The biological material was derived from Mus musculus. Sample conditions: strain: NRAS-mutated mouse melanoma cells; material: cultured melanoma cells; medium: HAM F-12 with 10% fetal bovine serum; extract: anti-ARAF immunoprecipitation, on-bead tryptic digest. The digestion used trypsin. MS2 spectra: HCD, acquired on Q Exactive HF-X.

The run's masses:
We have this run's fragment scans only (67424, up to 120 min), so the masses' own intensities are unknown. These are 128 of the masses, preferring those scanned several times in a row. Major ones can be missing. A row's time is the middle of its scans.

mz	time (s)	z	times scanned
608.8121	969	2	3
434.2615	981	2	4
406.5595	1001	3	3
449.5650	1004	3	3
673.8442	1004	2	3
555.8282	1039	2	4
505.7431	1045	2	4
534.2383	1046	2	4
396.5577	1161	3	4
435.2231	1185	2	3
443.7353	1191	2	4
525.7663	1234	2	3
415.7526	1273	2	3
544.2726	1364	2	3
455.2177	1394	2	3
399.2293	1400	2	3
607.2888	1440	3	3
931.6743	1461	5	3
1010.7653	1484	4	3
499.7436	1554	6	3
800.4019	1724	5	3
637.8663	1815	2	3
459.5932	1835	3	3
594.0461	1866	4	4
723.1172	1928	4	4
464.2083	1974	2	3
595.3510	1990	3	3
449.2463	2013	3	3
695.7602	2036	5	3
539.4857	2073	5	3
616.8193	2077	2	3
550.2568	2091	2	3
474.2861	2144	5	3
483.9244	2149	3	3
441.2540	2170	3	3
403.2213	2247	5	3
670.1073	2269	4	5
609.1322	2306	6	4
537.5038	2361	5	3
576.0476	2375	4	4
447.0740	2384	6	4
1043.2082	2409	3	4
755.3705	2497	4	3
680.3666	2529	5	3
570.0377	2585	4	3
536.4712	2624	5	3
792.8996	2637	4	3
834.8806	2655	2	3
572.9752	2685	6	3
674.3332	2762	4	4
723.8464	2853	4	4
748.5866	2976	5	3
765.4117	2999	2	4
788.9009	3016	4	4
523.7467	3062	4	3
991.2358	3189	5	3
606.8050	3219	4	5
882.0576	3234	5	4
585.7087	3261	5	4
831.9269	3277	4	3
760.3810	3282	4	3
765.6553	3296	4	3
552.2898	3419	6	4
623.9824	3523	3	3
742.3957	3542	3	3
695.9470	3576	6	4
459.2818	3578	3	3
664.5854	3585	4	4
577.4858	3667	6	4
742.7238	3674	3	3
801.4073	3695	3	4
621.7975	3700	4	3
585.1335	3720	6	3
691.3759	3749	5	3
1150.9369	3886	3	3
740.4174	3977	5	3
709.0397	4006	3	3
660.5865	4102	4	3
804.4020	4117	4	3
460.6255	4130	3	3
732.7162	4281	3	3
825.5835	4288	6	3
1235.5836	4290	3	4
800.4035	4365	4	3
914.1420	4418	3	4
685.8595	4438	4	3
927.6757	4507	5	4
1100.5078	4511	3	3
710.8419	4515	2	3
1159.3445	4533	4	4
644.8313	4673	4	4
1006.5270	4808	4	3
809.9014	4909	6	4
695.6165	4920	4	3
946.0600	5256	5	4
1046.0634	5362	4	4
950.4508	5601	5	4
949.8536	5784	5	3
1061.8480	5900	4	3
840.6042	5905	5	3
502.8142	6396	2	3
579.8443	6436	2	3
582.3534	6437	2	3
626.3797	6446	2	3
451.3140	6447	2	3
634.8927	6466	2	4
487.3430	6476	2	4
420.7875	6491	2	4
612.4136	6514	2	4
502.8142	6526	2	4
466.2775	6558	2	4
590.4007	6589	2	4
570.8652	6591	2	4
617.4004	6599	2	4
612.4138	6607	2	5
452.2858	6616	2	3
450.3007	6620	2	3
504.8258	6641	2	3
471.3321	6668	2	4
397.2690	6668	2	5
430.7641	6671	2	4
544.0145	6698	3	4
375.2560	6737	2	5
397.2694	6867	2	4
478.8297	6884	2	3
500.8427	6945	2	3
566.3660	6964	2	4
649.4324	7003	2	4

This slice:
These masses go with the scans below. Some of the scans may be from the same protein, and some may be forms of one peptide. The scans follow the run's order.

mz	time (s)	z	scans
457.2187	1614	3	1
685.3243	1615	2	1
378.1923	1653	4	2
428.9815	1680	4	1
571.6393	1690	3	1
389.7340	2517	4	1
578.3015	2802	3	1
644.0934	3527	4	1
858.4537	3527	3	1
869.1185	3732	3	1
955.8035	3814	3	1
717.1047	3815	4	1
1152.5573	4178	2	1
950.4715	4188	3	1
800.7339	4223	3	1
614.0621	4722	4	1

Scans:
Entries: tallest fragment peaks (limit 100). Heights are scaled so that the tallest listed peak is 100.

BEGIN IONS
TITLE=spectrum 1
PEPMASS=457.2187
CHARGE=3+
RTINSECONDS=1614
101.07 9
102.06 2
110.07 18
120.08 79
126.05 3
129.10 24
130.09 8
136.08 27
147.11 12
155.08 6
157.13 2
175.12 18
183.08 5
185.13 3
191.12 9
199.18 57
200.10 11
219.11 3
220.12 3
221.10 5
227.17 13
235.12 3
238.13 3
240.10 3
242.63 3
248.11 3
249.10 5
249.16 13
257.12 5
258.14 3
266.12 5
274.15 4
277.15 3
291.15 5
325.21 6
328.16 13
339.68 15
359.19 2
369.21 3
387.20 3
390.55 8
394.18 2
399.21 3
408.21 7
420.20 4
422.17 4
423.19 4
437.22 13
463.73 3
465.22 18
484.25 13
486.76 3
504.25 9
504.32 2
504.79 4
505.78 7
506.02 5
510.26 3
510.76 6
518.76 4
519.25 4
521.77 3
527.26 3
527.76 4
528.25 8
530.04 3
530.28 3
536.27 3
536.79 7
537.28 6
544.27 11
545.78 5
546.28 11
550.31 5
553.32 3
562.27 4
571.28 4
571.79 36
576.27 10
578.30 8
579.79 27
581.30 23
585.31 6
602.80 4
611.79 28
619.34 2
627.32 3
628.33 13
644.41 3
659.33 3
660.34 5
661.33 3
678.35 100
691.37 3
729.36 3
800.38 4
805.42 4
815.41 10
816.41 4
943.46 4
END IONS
Putative peptide: FADRSQLEM(+15.99)EK (almost certain)
From: Protein phosphatase 1 regulatory subunit 12A (Ppp1r12a, Q9DBR7)
Interpreted peaks:
120.08,imm F
611.79,y10++
579.79,y10-CH4SO++
129.10,y1-H2O
147.11,y1
544.27,y9-CH4SO++
576.27,y9++
191.12,a2
101.07,imm Q
130.09,y1-NH3
816.41,y7-CH4SO
423.19,y3
518.76,y8++
486.76,y8-CH4SO++
219.11,b2
258.14,y2-H2O
102.06,imm E
359.19,y3-CH4SO
Looks chimeric with: LLAQQHPPPPDR (3+, m/z 456.92): y1 175.12, b2 227.17, y3 387.20, y4 484.25, y5 581.30, y6 678.35, y7 815.41

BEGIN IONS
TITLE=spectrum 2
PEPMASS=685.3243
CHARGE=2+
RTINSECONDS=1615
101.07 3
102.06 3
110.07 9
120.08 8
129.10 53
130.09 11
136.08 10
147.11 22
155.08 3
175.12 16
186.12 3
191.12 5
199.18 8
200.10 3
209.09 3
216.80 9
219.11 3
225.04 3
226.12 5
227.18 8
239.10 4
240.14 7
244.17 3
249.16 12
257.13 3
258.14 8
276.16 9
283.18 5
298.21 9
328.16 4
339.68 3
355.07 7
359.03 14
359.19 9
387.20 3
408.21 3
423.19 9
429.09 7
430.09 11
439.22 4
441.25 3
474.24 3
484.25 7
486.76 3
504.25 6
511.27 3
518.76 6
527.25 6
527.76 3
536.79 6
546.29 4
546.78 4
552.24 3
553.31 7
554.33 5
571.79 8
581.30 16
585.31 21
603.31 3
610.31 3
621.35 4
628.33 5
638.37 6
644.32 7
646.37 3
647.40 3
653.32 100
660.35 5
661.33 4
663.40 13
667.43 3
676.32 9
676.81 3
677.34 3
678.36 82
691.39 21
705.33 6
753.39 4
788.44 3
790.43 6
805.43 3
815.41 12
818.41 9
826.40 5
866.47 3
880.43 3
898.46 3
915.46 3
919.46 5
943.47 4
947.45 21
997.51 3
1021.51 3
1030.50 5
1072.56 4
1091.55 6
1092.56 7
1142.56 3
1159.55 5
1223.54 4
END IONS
Same neutral mass as scan 1, in a different charge state and at about the same time. Shared peaks include scan 1's b2, y1, y3 and y8++.
Putative peptide: FADRSQLEM(+15.99)EK (almost certain)
From: Protein phosphatase 1 regulatory subunit 12A (Ppp1r12a, Q9DBR7)
Interpreted peaks:
653.32,p-CH4SO++
129.10,y1-H2O
147.11,y1
947.45,b8
130.09,y1-NH3
423.19,y3
818.41,b7
359.19,y3-CH4SO
676.32,p-H2O++
276.16,y2
258.14,y2-H2O
120.08,imm F
518.76,y8++
705.33,b6
919.46,a8
191.12,a2
1030.50,b9-CH4SO
1159.55,b10-CH4SO
1223.54,b10
474.24,b8++
676.81,p-NH3++
219.11,b2
102.06,imm E
677.34,a6
486.76,y8-CH4SO++
552.24,y4
101.07,imm Q
Looks chimeric with: LLAQQHPPPPDR (2+, m/z 684.87): y1 175.12, b2 227.18, b3 298.21, y3 387.20, y4 484.25, b5 554.33, y5 581.30, y6 678.36, b6 691.39, y7 815.41, y8 943.47

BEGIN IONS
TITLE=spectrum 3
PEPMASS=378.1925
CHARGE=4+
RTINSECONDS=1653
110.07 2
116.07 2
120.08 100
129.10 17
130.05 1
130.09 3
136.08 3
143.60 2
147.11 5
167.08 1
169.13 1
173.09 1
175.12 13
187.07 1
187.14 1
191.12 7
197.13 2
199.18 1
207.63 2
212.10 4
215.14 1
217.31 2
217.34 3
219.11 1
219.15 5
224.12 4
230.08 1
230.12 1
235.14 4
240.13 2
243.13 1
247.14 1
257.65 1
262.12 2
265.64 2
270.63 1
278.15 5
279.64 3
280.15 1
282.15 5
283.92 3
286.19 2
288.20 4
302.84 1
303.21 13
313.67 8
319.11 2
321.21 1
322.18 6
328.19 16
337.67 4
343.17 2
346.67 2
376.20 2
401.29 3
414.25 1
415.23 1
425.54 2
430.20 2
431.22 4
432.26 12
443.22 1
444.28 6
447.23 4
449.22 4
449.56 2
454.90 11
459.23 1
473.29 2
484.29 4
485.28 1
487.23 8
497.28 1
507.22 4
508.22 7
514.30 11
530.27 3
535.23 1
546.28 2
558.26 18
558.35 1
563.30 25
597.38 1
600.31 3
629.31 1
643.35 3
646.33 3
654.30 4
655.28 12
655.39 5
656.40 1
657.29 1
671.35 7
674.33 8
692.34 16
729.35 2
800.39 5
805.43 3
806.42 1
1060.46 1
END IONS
Compared with scan 1, the neutral mass is about 140.11 Da heavier. Recurring here: that scan's b2. Shifted by that mass, divided by the ion's charge: scan 1's y3 to 563.30 (y4 here), y9++ to 646.33 (y10++ here).
Putative peptide: FADRSQLEMEKR (almost certain)
From: Protein phosphatase 1 regulatory subunit 12A (Ppp1r12a, Q9DBR7)
Interpreted peaks:
120.08,imm F
563.30,y4
692.34,y5
303.21,y2
175.12,y1
432.26,y3
454.90,y11+++
487.23,internal DRSQ
674.33,y5-H2O
191.12,a2
282.15,y4++
431.22,y10+++
337.67,y5-H2O++
646.33,y10++
805.43,y6
430.20,internal ADRS
343.17,internal ADR
143.60,y2-NH3++
207.63,y3-H2O++
346.67,y5++
286.19,y2-NH3
215.14,internal LE-CO
485.28,internal RSQL
414.25,y3-H2O
243.13,internal LE
415.23,y3-NH3
187.07,internal AD
219.11,b2

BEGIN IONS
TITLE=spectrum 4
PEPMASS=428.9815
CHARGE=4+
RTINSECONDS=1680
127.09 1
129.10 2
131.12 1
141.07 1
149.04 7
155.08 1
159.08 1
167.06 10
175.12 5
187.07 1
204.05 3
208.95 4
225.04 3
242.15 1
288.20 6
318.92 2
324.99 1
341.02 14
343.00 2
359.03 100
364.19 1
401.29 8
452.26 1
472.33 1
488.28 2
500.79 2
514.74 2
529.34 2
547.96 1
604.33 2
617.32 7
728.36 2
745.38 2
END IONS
Putative peptide: ADNQRLKDENGALIR (highly likely)
From: Protein phosphatase 1 regulatory subunit 12A (Ppp1r12a, Q9DBR7)
Interpreted peaks:
401.29,y3
288.20,y2
175.12,y1
529.34,y5
159.08,a2
472.33,y4
187.07,b2
547.96,y14+++

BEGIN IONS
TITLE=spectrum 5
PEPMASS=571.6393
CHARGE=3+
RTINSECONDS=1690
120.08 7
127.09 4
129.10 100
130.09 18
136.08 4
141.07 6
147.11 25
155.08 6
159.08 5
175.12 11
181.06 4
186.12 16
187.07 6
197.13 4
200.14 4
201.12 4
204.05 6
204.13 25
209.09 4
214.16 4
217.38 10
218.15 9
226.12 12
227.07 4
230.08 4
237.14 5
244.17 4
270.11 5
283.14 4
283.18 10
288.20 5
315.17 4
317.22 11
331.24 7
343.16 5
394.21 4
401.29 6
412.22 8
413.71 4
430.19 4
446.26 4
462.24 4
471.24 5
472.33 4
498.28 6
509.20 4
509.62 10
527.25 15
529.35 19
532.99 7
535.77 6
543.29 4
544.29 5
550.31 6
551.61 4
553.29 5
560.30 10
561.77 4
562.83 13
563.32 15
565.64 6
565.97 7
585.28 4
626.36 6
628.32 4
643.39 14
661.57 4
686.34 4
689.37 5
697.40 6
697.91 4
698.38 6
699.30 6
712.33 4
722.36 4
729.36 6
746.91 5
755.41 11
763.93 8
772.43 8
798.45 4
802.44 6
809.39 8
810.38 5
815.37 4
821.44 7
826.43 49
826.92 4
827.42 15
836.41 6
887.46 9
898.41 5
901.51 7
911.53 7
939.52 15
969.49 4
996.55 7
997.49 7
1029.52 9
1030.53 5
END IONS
Same neutral mass as scan 4, in a different charge state and at about the same time. The peaks in common include that scan's b2, y1, y2, y3, y4 and y5.
Putative peptide: ADNQRLKDENGALIR (almost certain)
From: Protein phosphatase 1 regulatory subunit 12A (Ppp1r12a, Q9DBR7)
Interpreted peaks:
529.35,y5
527.25,b9-NH3++
643.39,y6
755.41,y7-NH3
175.12,y1
509.62,y13+++
887.46,y8
763.93,y13++
772.43,y7
565.97,p-NH3+++
821.44,y14++
401.29,y3
565.64,p-H2O+++
626.36,y6-NH3
535.77,b9++
698.38,y12-NH3++
187.07,b2
159.08,a2
471.24,b8++
288.20,y2
585.28,b5
472.33,y4
697.91,y12-H2O++
462.24,b8-H2O++

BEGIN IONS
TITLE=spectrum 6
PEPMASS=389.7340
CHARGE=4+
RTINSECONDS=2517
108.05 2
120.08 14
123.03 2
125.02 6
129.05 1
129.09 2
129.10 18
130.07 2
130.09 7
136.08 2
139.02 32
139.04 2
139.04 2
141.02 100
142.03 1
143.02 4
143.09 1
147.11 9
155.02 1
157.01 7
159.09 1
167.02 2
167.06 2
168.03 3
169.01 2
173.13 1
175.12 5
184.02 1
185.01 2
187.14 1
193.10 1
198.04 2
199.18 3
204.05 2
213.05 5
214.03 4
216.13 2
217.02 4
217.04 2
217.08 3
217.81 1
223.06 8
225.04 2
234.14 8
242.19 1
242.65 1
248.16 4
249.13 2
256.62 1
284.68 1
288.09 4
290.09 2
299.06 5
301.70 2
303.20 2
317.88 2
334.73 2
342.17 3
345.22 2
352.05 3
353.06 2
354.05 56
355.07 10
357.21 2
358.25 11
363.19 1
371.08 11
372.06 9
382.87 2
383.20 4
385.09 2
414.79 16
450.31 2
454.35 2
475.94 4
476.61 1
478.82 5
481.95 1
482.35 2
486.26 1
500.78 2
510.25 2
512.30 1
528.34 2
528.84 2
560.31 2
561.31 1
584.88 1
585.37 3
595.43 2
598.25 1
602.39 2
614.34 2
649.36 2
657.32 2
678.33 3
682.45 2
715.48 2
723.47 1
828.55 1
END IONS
Putative peptide: LKDENGALIRVISK (almost certain)
From: Protein phosphatase 1 regulatory subunit 12A (Ppp1r12a, Q9DBR7) (or a close relative)
Interpreted peaks:
129.10,y1-H2O
414.79,y7++
358.25,y6++
147.11,y1
234.14,y2
130.09,y1-NH3
478.82,y9++
585.37,y5-NH3
602.39,y5
450.31,y8++
715.48,y6
216.13,y2-H2O
657.32,b6
649.36,y12-NH3++
357.21,b3
301.70,y5++
242.19,b2
486.26,b4

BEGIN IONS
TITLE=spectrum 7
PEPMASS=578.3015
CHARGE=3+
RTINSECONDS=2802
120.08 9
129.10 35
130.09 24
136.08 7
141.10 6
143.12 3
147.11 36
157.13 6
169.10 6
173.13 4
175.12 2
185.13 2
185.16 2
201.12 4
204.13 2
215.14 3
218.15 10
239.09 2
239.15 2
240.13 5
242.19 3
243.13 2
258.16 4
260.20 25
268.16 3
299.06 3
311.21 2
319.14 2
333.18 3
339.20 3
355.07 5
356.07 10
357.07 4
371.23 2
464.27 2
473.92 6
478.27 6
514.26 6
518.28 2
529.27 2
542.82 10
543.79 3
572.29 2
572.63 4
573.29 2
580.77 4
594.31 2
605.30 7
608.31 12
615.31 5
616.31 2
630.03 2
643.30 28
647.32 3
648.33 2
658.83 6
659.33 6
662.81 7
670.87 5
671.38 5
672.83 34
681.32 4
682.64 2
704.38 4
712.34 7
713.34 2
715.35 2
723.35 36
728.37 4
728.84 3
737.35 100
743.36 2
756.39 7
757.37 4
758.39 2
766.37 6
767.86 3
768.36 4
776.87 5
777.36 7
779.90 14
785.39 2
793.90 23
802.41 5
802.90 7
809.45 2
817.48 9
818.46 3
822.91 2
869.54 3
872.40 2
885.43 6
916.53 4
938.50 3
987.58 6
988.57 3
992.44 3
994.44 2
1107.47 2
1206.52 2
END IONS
Putative peptide: ALERRISEMEEELK (almost certain)
From: Protein phosphatase 1 regulatory subunit 12A (Ppp1r12a, Q9DBR7)
Interpreted peaks:
737.35,b12++
147.11,y1
129.10,y1-H2O
672.83,b11++
260.20,y2
130.09,y1-NH3
793.90,b13++
608.31,b10++
473.92,y11+++
157.13,a2
478.27,b8++
766.37,y12-NH3++
173.13,internal IS-CO
572.63,p-NH3+++
201.12,internal IS
543.79,b9++
647.32,y5
242.19,y2-H2O
728.84,b12-NH3++
938.50,b8-NH3
215.14,internal LE-CO
371.23,y3-H2O
243.13,internal LE
185.13,b2
572.29,p-H2O+++
518.28,y4
994.44,y8
822.91,y13-NH3++
785.39,b13-NH3++

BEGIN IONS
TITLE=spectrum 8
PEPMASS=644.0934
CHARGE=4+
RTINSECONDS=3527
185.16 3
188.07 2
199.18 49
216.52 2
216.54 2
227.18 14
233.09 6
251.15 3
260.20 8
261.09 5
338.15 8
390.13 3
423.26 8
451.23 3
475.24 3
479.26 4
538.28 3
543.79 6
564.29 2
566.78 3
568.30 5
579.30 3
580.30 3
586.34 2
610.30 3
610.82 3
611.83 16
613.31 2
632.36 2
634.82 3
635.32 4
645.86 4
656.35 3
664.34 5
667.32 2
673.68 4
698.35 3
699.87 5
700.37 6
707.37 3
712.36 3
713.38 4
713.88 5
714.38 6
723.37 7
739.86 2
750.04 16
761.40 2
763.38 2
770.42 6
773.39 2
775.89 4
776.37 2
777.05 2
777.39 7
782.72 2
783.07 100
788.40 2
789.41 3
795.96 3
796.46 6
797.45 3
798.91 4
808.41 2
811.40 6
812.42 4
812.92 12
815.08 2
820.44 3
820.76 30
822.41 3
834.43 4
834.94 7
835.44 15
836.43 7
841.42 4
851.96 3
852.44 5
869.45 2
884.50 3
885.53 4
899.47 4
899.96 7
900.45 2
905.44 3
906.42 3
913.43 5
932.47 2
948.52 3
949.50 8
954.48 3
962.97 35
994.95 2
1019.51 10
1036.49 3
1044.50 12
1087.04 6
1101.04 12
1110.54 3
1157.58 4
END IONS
Putative peptide: IIVNDRQLACARIASPEGQDYLK (almost certain)
From: RNA-splicing ligase RtcB homolog (Rtcb, Q99LF4)
Interpreted peaks:
783.07,y21+++
199.18,a2
820.76,y22+++
750.04,y20+++
227.18,b2
423.26,y3
260.20,y2
723.37,y6
811.40,y15++
673.68,y18+++
1157.58,b21++
775.89,y14++
538.28,y4
1036.49,y9
475.24,y8++

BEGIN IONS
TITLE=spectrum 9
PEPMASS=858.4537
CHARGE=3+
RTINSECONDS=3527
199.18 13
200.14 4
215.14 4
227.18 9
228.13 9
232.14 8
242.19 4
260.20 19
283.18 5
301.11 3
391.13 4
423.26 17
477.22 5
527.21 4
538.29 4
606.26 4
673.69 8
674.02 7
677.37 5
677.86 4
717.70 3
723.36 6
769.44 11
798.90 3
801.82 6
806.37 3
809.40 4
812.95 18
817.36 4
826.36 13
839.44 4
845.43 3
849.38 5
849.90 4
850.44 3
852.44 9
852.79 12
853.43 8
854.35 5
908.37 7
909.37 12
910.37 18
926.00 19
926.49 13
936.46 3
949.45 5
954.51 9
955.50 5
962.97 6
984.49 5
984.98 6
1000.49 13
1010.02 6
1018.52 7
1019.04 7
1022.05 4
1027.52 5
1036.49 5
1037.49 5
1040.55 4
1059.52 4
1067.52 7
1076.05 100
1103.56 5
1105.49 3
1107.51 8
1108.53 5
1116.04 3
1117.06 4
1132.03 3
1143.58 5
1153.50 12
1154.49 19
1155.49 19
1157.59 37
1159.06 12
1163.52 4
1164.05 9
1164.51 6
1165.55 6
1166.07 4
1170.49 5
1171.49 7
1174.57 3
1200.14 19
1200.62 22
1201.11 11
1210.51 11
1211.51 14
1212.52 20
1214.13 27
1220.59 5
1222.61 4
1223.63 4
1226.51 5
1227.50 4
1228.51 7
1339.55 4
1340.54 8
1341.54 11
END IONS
The same neutral mass as scan 8, at another charge and at about the same time. Shared peaks include scan 8's b2, b21++, y2, y3, y4, y6 and y9.
Putative peptide: IIVNDRQLACARIASPEGQDYLK (almost certain)
From: RNA-splicing ligase RtcB homolog (Rtcb, Q99LF4)
Interpreted peaks:
1076.05,b20++
1157.59,b21++
1214.13,b22++
260.20,y2
926.00,b17++
812.95,b15++
423.26,y3
199.18,a2
852.79,p-NH3+++
769.44,b14++
227.18,b2
954.51,b18++
852.44,p-H2O+++
1018.52,b19++
1067.52,y19++
1010.02,y18++
723.36,y6
677.37,b12++
949.45,y8
1036.49,y9
242.19,y2-H2O
527.21,internal PEGQD
538.29,y4
1116.04,y20-NH3++
301.11,internal GQD

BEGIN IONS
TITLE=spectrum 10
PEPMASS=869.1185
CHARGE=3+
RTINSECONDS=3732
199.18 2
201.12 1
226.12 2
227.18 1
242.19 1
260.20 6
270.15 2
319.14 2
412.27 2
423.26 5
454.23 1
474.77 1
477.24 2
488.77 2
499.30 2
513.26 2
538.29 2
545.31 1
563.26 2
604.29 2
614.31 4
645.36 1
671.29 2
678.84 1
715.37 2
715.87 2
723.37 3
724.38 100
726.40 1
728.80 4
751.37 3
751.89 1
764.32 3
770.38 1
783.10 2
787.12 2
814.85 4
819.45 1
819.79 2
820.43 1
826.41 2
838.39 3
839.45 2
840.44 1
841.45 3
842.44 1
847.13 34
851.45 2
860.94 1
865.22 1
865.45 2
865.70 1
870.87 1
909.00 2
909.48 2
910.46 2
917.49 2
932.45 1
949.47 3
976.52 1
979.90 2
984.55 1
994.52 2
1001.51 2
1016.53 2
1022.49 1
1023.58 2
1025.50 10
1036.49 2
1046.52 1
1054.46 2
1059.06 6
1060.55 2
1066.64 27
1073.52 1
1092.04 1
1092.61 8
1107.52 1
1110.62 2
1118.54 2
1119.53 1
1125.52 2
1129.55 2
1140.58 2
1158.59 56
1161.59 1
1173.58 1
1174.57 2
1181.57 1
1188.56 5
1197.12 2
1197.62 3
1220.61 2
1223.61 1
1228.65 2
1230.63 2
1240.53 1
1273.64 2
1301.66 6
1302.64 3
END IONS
Compared with scan 8, the neutral mass is about 31.99 Da heavier. Shared peaks include that scan's b2, y2, y3, y4, y6 and y9. Shifted by that mass, divided by the ion's charge: that scan's b21++ to 1173.58.
Putative peptide: IIVNDRQLAC(+31.99)ARIASPEGQDYLK (about even)
From: RNA-splicing ligase RtcB homolog (Rtcb, Q99LF4), if the peptide is right
Interpreted peaks:
724.38,y13++
1158.59,b10
260.20,y2
423.26,y3
949.47,y8
723.37,y6
1140.58,b10-H2O
1036.49,y9
199.18,a2
1220.61,y11
1023.58,b9
715.37,y13-H2O++
715.87,y13-NH3++
538.29,y4
412.27,internal ARIA
1092.04,b20++
242.19,y2-H2O
227.18,b2
1107.52,y10
1173.58,b21++
1181.57,y21-NH3++
820.43,b15-NH3++
932.45,y8-NH3

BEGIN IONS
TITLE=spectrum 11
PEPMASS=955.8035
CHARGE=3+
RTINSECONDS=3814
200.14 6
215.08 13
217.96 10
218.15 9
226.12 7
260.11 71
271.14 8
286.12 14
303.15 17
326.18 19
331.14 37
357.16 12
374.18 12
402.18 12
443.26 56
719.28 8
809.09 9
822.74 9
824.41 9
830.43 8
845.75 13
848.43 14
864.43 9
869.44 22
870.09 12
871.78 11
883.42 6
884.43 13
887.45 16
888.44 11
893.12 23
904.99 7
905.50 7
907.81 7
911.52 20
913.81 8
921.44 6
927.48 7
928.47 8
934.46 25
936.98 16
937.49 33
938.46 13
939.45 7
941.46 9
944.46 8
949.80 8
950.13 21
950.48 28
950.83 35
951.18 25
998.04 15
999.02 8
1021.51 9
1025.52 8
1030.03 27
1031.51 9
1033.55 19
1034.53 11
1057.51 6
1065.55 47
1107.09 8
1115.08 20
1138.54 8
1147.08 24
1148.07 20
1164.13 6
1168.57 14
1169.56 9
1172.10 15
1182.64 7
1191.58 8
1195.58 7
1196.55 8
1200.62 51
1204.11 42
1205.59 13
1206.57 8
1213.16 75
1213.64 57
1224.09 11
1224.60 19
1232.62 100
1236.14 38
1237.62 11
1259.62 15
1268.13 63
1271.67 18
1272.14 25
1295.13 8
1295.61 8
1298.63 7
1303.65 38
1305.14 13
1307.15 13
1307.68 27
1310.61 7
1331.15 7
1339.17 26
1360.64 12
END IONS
Putative peptide: GMAAAGNYAWVNRSSM(+15.99)TFLTRQAFAK (almost certain)
From: RNA-splicing ligase RtcB homolog (Rtcb, Q99LF4)
Interpreted peaks:
1232.62,y21++
260.11,b3
1268.13,y22++
1200.62,y21-CH4SO++
1065.55,y18++
1204.11,y20++
1303.65,y23++
331.14,b4
937.49,y16++ isotope
1030.03,y17++
1339.17,y24++
934.46,p-CH4SO+++
1147.08,y19++
893.12,y24+++
869.44,y23+++
950.13,p-NH3+++
1115.08,y19-CH4SO++
1033.55,y18-CH4SO++
303.15,a4
936.98,y16++
887.45,y15++
1259.62,y22-NH3++
1172.10,y20-CH4SO++
374.18,a5
402.18,b5
1224.09,y21-NH3++
218.15,y2
1021.51,y17-NH3++
830.43,y14++
1295.13,y23-NH3++
949.80,p-H2O+++
719.28,b8-NH3
1206.57,b22-H2O++
271.14,internal AAAG
928.47,y16-NH3++
904.99,y16-CH4SO++
1195.58,y20-NH3++
200.14,y2-H2O

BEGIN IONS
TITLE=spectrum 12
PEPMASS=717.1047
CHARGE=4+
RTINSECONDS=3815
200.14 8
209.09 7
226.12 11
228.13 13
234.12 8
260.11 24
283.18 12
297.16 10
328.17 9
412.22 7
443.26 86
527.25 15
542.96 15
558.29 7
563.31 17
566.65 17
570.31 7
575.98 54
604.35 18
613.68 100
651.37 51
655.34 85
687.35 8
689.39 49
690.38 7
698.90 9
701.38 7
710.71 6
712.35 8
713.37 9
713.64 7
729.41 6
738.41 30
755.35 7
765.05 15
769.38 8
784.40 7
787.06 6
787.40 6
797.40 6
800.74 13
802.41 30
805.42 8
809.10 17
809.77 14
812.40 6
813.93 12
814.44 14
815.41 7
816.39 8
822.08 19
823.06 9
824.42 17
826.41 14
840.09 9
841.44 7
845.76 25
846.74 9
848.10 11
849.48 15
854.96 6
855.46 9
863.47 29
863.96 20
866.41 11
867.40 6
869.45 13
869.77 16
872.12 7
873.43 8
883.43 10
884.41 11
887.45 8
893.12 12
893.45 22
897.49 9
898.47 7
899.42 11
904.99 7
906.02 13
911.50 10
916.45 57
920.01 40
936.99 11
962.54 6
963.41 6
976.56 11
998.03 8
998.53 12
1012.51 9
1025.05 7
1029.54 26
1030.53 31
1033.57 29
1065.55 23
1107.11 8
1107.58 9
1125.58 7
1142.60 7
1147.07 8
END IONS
Same neutral mass as scan 11, in a different charge state and at about the same time. The peaks in common include that scan's b3, y15++, y16++, y18++, y19++, y23+++ and y24+++.
Putative peptide: GMAAAGNYAWVNRSSM(+15.99)TFLTRQAFAK (highly likely)
From: RNA-splicing ligase RtcB homolog (Rtcb, Q99LF4)
Interpreted peaks:
845.76,y22+++
260.11,b3
1065.55,y18++
822.08,y21+++
765.05,y19+++
869.45,y23+++
893.12,y24+++
936.99,y16++
883.43,b24+++
855.46,y15-CH4SO++
887.45,y15++
200.14,y2-H2O
1147.07,y19++
904.99,y16-CH4SO++
710.71,y18+++

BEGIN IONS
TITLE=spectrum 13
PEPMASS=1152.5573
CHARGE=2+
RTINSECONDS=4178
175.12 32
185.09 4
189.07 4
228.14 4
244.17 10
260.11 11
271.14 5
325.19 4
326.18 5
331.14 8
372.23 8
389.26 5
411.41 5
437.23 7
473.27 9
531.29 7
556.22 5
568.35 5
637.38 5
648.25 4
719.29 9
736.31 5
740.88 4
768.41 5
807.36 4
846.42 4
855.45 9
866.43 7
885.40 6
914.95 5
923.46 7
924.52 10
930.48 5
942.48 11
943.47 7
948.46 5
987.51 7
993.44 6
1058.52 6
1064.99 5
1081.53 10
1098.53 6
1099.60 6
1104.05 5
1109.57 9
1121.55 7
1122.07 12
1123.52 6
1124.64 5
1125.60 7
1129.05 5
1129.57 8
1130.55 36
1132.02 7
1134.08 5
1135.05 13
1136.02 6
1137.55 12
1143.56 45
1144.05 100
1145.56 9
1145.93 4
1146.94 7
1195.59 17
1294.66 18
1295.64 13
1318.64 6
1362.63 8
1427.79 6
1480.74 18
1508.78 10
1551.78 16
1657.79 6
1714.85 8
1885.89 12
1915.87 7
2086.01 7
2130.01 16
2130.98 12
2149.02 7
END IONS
Relative to scan 11, the neutral mass is about 561.29 Da lighter. The peaks in common include scan 11's b3 and b4. Shifted by that mass, divided by the ion's charge: scan 11's y19++ to 866.43 (y14++ here), y20++ to 923.46 (y15++ here), y24++ to 1058.52 (y19++ here).
Putative peptide: GMAAAGNYAWVNRSSMTFLTR (almost certain)
From: RNA-splicing ligase RtcB homolog (Rtcb, Q99LF4)
Interpreted peaks:
1144.05,p-NH3++
1143.56,p-H2O++
175.12,y1
1294.66,y11-NH3
1480.74,y12-NH3
1195.59,y10-NH3
1551.78,y13-NH3
2130.01,b20
1885.89,y16-NH3
260.11,b3
942.48,y8
1081.53,y9-NH3
719.29,b8-NH3
855.45,y7
1714.85,y14-NH3
331.14,b4
372.23,y3-NH3
1362.63,b13
943.47,y16-NH3++
866.43,y14++
1915.87,b18
923.46,y15++
1058.52,y19++
993.44,b10
389.26,y3
736.31,b8
556.22,b7-NH3
637.38,y5
914.95,y15-NH3++
271.14,internal AAAG
768.41,y6
740.88,y12-NH3++
807.36,b9
189.07,b2

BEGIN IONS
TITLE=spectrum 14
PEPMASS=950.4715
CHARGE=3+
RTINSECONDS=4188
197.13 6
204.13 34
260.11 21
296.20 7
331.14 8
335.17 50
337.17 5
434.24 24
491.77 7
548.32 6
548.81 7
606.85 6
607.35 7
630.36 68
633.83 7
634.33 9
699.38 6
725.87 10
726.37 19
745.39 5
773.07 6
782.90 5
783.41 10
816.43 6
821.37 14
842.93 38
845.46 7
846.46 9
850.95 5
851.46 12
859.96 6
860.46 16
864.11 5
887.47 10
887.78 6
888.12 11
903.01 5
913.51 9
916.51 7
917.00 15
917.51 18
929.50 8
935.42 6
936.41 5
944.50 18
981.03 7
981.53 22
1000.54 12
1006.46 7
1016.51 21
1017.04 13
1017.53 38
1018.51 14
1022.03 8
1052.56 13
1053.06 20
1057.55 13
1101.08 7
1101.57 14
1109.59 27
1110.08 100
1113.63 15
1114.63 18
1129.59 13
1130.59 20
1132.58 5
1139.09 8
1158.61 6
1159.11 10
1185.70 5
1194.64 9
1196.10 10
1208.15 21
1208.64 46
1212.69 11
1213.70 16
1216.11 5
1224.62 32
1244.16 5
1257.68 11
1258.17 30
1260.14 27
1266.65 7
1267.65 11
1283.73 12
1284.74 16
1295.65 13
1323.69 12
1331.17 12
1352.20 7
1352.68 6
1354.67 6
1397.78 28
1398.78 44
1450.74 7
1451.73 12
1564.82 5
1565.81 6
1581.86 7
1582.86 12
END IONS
Relative to scan 11, the neutral mass is about 16.00 Da lighter. The peaks in common include scan 11's b3 and b4. Shifted by that mass, divided by the ion's charge: that scan's y17++ to 1022.03, y18++ to 1057.55, y19++ to 1139.09, y20++ to 1196.10, y21++ to 1224.62.
Putative peptide: GMAAAGNYAWVNRSSMTFLTRQAFAK (highly likely)
From: RNA-splicing ligase RtcB homolog (Rtcb, Q99LF4)
Interpreted peaks:
1224.62,y21++
1260.14,y22++
260.11,b3
1295.65,y23++
1057.55,y18++
1331.17,y24++
888.12,y24+++ isotope
1196.10,y20++
1139.09,y19++
331.14,b4
1022.03,y17++
1006.46,b19-NH3++
887.78,y24+++
864.11,y23+++
1216.11,y21-NH3++
Looks chimeric with: VTDRNITLSLVANPSHLEAADPVVMGK (3+, m/z 949.85): y2 204.13, y3 335.17, y4 434.24, y6 630.36, b6 699.38, y7 745.39, y8 816.43, y9 887.47, b8 913.51, b9 1000.54, b10 1113.63, y11 1129.59, b11 1212.69, y12 1266.65, b12 1283.73, b13 1397.78, y14 1450.74, b15 1581.86

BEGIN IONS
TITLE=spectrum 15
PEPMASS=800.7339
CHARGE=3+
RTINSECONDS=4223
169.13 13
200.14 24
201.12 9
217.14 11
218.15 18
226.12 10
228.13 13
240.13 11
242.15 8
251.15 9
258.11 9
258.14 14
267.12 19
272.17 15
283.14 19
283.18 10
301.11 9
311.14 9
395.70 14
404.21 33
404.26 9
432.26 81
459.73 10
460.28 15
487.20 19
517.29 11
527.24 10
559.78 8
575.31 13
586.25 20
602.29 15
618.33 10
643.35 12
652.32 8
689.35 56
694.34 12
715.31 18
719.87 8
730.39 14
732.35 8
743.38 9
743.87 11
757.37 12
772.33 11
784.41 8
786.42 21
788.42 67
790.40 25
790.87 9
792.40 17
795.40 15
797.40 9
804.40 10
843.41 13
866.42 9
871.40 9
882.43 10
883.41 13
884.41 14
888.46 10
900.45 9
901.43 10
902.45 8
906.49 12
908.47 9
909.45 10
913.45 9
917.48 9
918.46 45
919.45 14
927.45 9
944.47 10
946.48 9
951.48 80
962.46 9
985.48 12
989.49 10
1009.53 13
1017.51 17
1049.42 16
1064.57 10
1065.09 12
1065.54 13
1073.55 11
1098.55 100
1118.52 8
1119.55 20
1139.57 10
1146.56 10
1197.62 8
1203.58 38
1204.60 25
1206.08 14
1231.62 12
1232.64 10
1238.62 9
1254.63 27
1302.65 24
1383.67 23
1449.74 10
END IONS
Putative peptide: KGFVPNM(+15.99)QVEGVFYVNDALEK (almost certain)
From: RNA-splicing ligase RtcB homolog (Rtcb, Q99LF4)
Interpreted peaks:
1098.55,y9
432.26,b4
951.48,y8
788.42,y7
689.35,y6
918.46,b8
1203.58,b11
1254.63,y11
790.40,b7
1302.65,b12
200.14,internal QV-CO
1383.67,y12
283.14,internal FY-CO
487.20,internal PNM(+15.99)Q
1017.51,b9
460.28,y4
602.29,b11++
258.14,y2-H2O
395.70,b7++
228.13,internal QV
575.31,y5
643.35,b6
1449.74,b13
901.43,b8-NH3
1146.56,b10
459.73,b8++
962.46,b17-NH3++
311.14,internal FY
900.45,b8-H2O
797.40,y14-NH3++
301.11,internal NDA
913.45,b16++
927.45,y16-H2O++
404.26,a4
1197.62,y10
1118.52,b20-H2O++

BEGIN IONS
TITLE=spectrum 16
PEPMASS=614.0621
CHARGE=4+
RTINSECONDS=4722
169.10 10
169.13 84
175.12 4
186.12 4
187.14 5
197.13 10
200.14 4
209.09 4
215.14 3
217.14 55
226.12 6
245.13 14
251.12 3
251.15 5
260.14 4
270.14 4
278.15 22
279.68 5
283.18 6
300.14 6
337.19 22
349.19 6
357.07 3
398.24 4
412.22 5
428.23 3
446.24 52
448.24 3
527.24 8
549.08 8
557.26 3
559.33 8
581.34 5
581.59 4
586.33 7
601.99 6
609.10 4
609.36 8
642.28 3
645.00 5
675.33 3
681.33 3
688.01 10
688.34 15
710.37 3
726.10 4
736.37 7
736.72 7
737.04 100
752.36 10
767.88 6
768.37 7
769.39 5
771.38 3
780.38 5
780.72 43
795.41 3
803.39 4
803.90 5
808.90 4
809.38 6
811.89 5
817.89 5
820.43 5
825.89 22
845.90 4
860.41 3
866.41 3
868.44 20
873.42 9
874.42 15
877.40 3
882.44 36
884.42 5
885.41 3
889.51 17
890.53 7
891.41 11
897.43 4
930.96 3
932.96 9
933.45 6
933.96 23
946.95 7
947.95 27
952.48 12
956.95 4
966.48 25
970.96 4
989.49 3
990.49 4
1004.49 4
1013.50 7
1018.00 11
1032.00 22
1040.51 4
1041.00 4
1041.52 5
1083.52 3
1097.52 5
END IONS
Putative peptide: LMFEELRNACRGGGVGGFLPAMK (almost certain)
From: RNA-splicing ligase RtcB homolog (Rtcb, Q99LF4)
Interpreted peaks:
737.04,y21+++
217.14,a2
446.24,y4
780.72,y22+++
947.95,b18++
278.15,y2
688.34,y20+++ isotope
874.42,b17++
245.13,b2
688.01,y20+++
559.33,y5
767.88,b14++
349.19,y3
300.14,internal PAM
601.99,y18+++
820.43,y8
645.00,y19+++
1004.49,b19++
808.90,b15-NH3++
260.14,y2-H2O
845.90,b16++
428.23,y4-H2O
675.33,y14++

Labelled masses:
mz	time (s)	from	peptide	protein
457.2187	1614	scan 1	FADRSQLEM(+15.99)EK	Ppp1r12a
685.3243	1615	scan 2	FADRSQLEM(+15.99)EK	Ppp1r12a
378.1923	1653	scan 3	FADRSQLEMEKR	Ppp1r12a
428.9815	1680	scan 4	ADNQRLKDENGALIR	Ppp1r12a
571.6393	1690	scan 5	ADNQRLKDENGALIR	Ppp1r12a
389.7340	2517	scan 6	LKDENGALIRVISK	Ppp1r12a (or a close relative)
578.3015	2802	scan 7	ALERRISEMEEELK	Ppp1r12a
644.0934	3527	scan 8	IIVNDRQLACARIASPEGQDYLK	Rtcb
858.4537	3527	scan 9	IIVNDRQLACARIASPEGQDYLK	Rtcb
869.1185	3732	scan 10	IIVNDRQLAC(+31.99)ARIASPEGQDYLK (uncertain)	Rtcb, if the peptide is right
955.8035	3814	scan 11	GMAAAGNYAWVNRSSM(+15.99)TFLTRQAFAK	Rtcb
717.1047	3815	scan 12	GMAAAGNYAWVNRSSM(+15.99)TFLTRQAFAK	Rtcb
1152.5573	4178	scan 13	GMAAAGNYAWVNRSSMTFLTR	Rtcb
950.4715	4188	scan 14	GMAAAGNYAWVNRSSMTFLTRQAFAK	Rtcb
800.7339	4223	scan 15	KGFVPNM(+15.99)QVEGVFYVNDALEK	Rtcb
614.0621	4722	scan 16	LMFEELRNACRGGGVGGFLPAMK	Rtcb

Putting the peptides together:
- Scans 1, 2, 3, 4, 5, 6 and 7: 5 peptides of Protein phosphatase 1 regulatory subunit 12A (Ppp1r12a, Q9DBR7). These scans cover residues 973-984, 988-1001 and 1008-1026 of its 1029 residues. 1 of the peptides could also come from a close relative.
- Scans 8, 9, 11, 12, 13, 14, 15 and 16: 5 peptides of RNA-splicing ligase RtcB homolog (Rtcb, Q99LF4). These scans cover residues 24-67 and 286-334 of its 505 residues. Scan 10 may belong here too.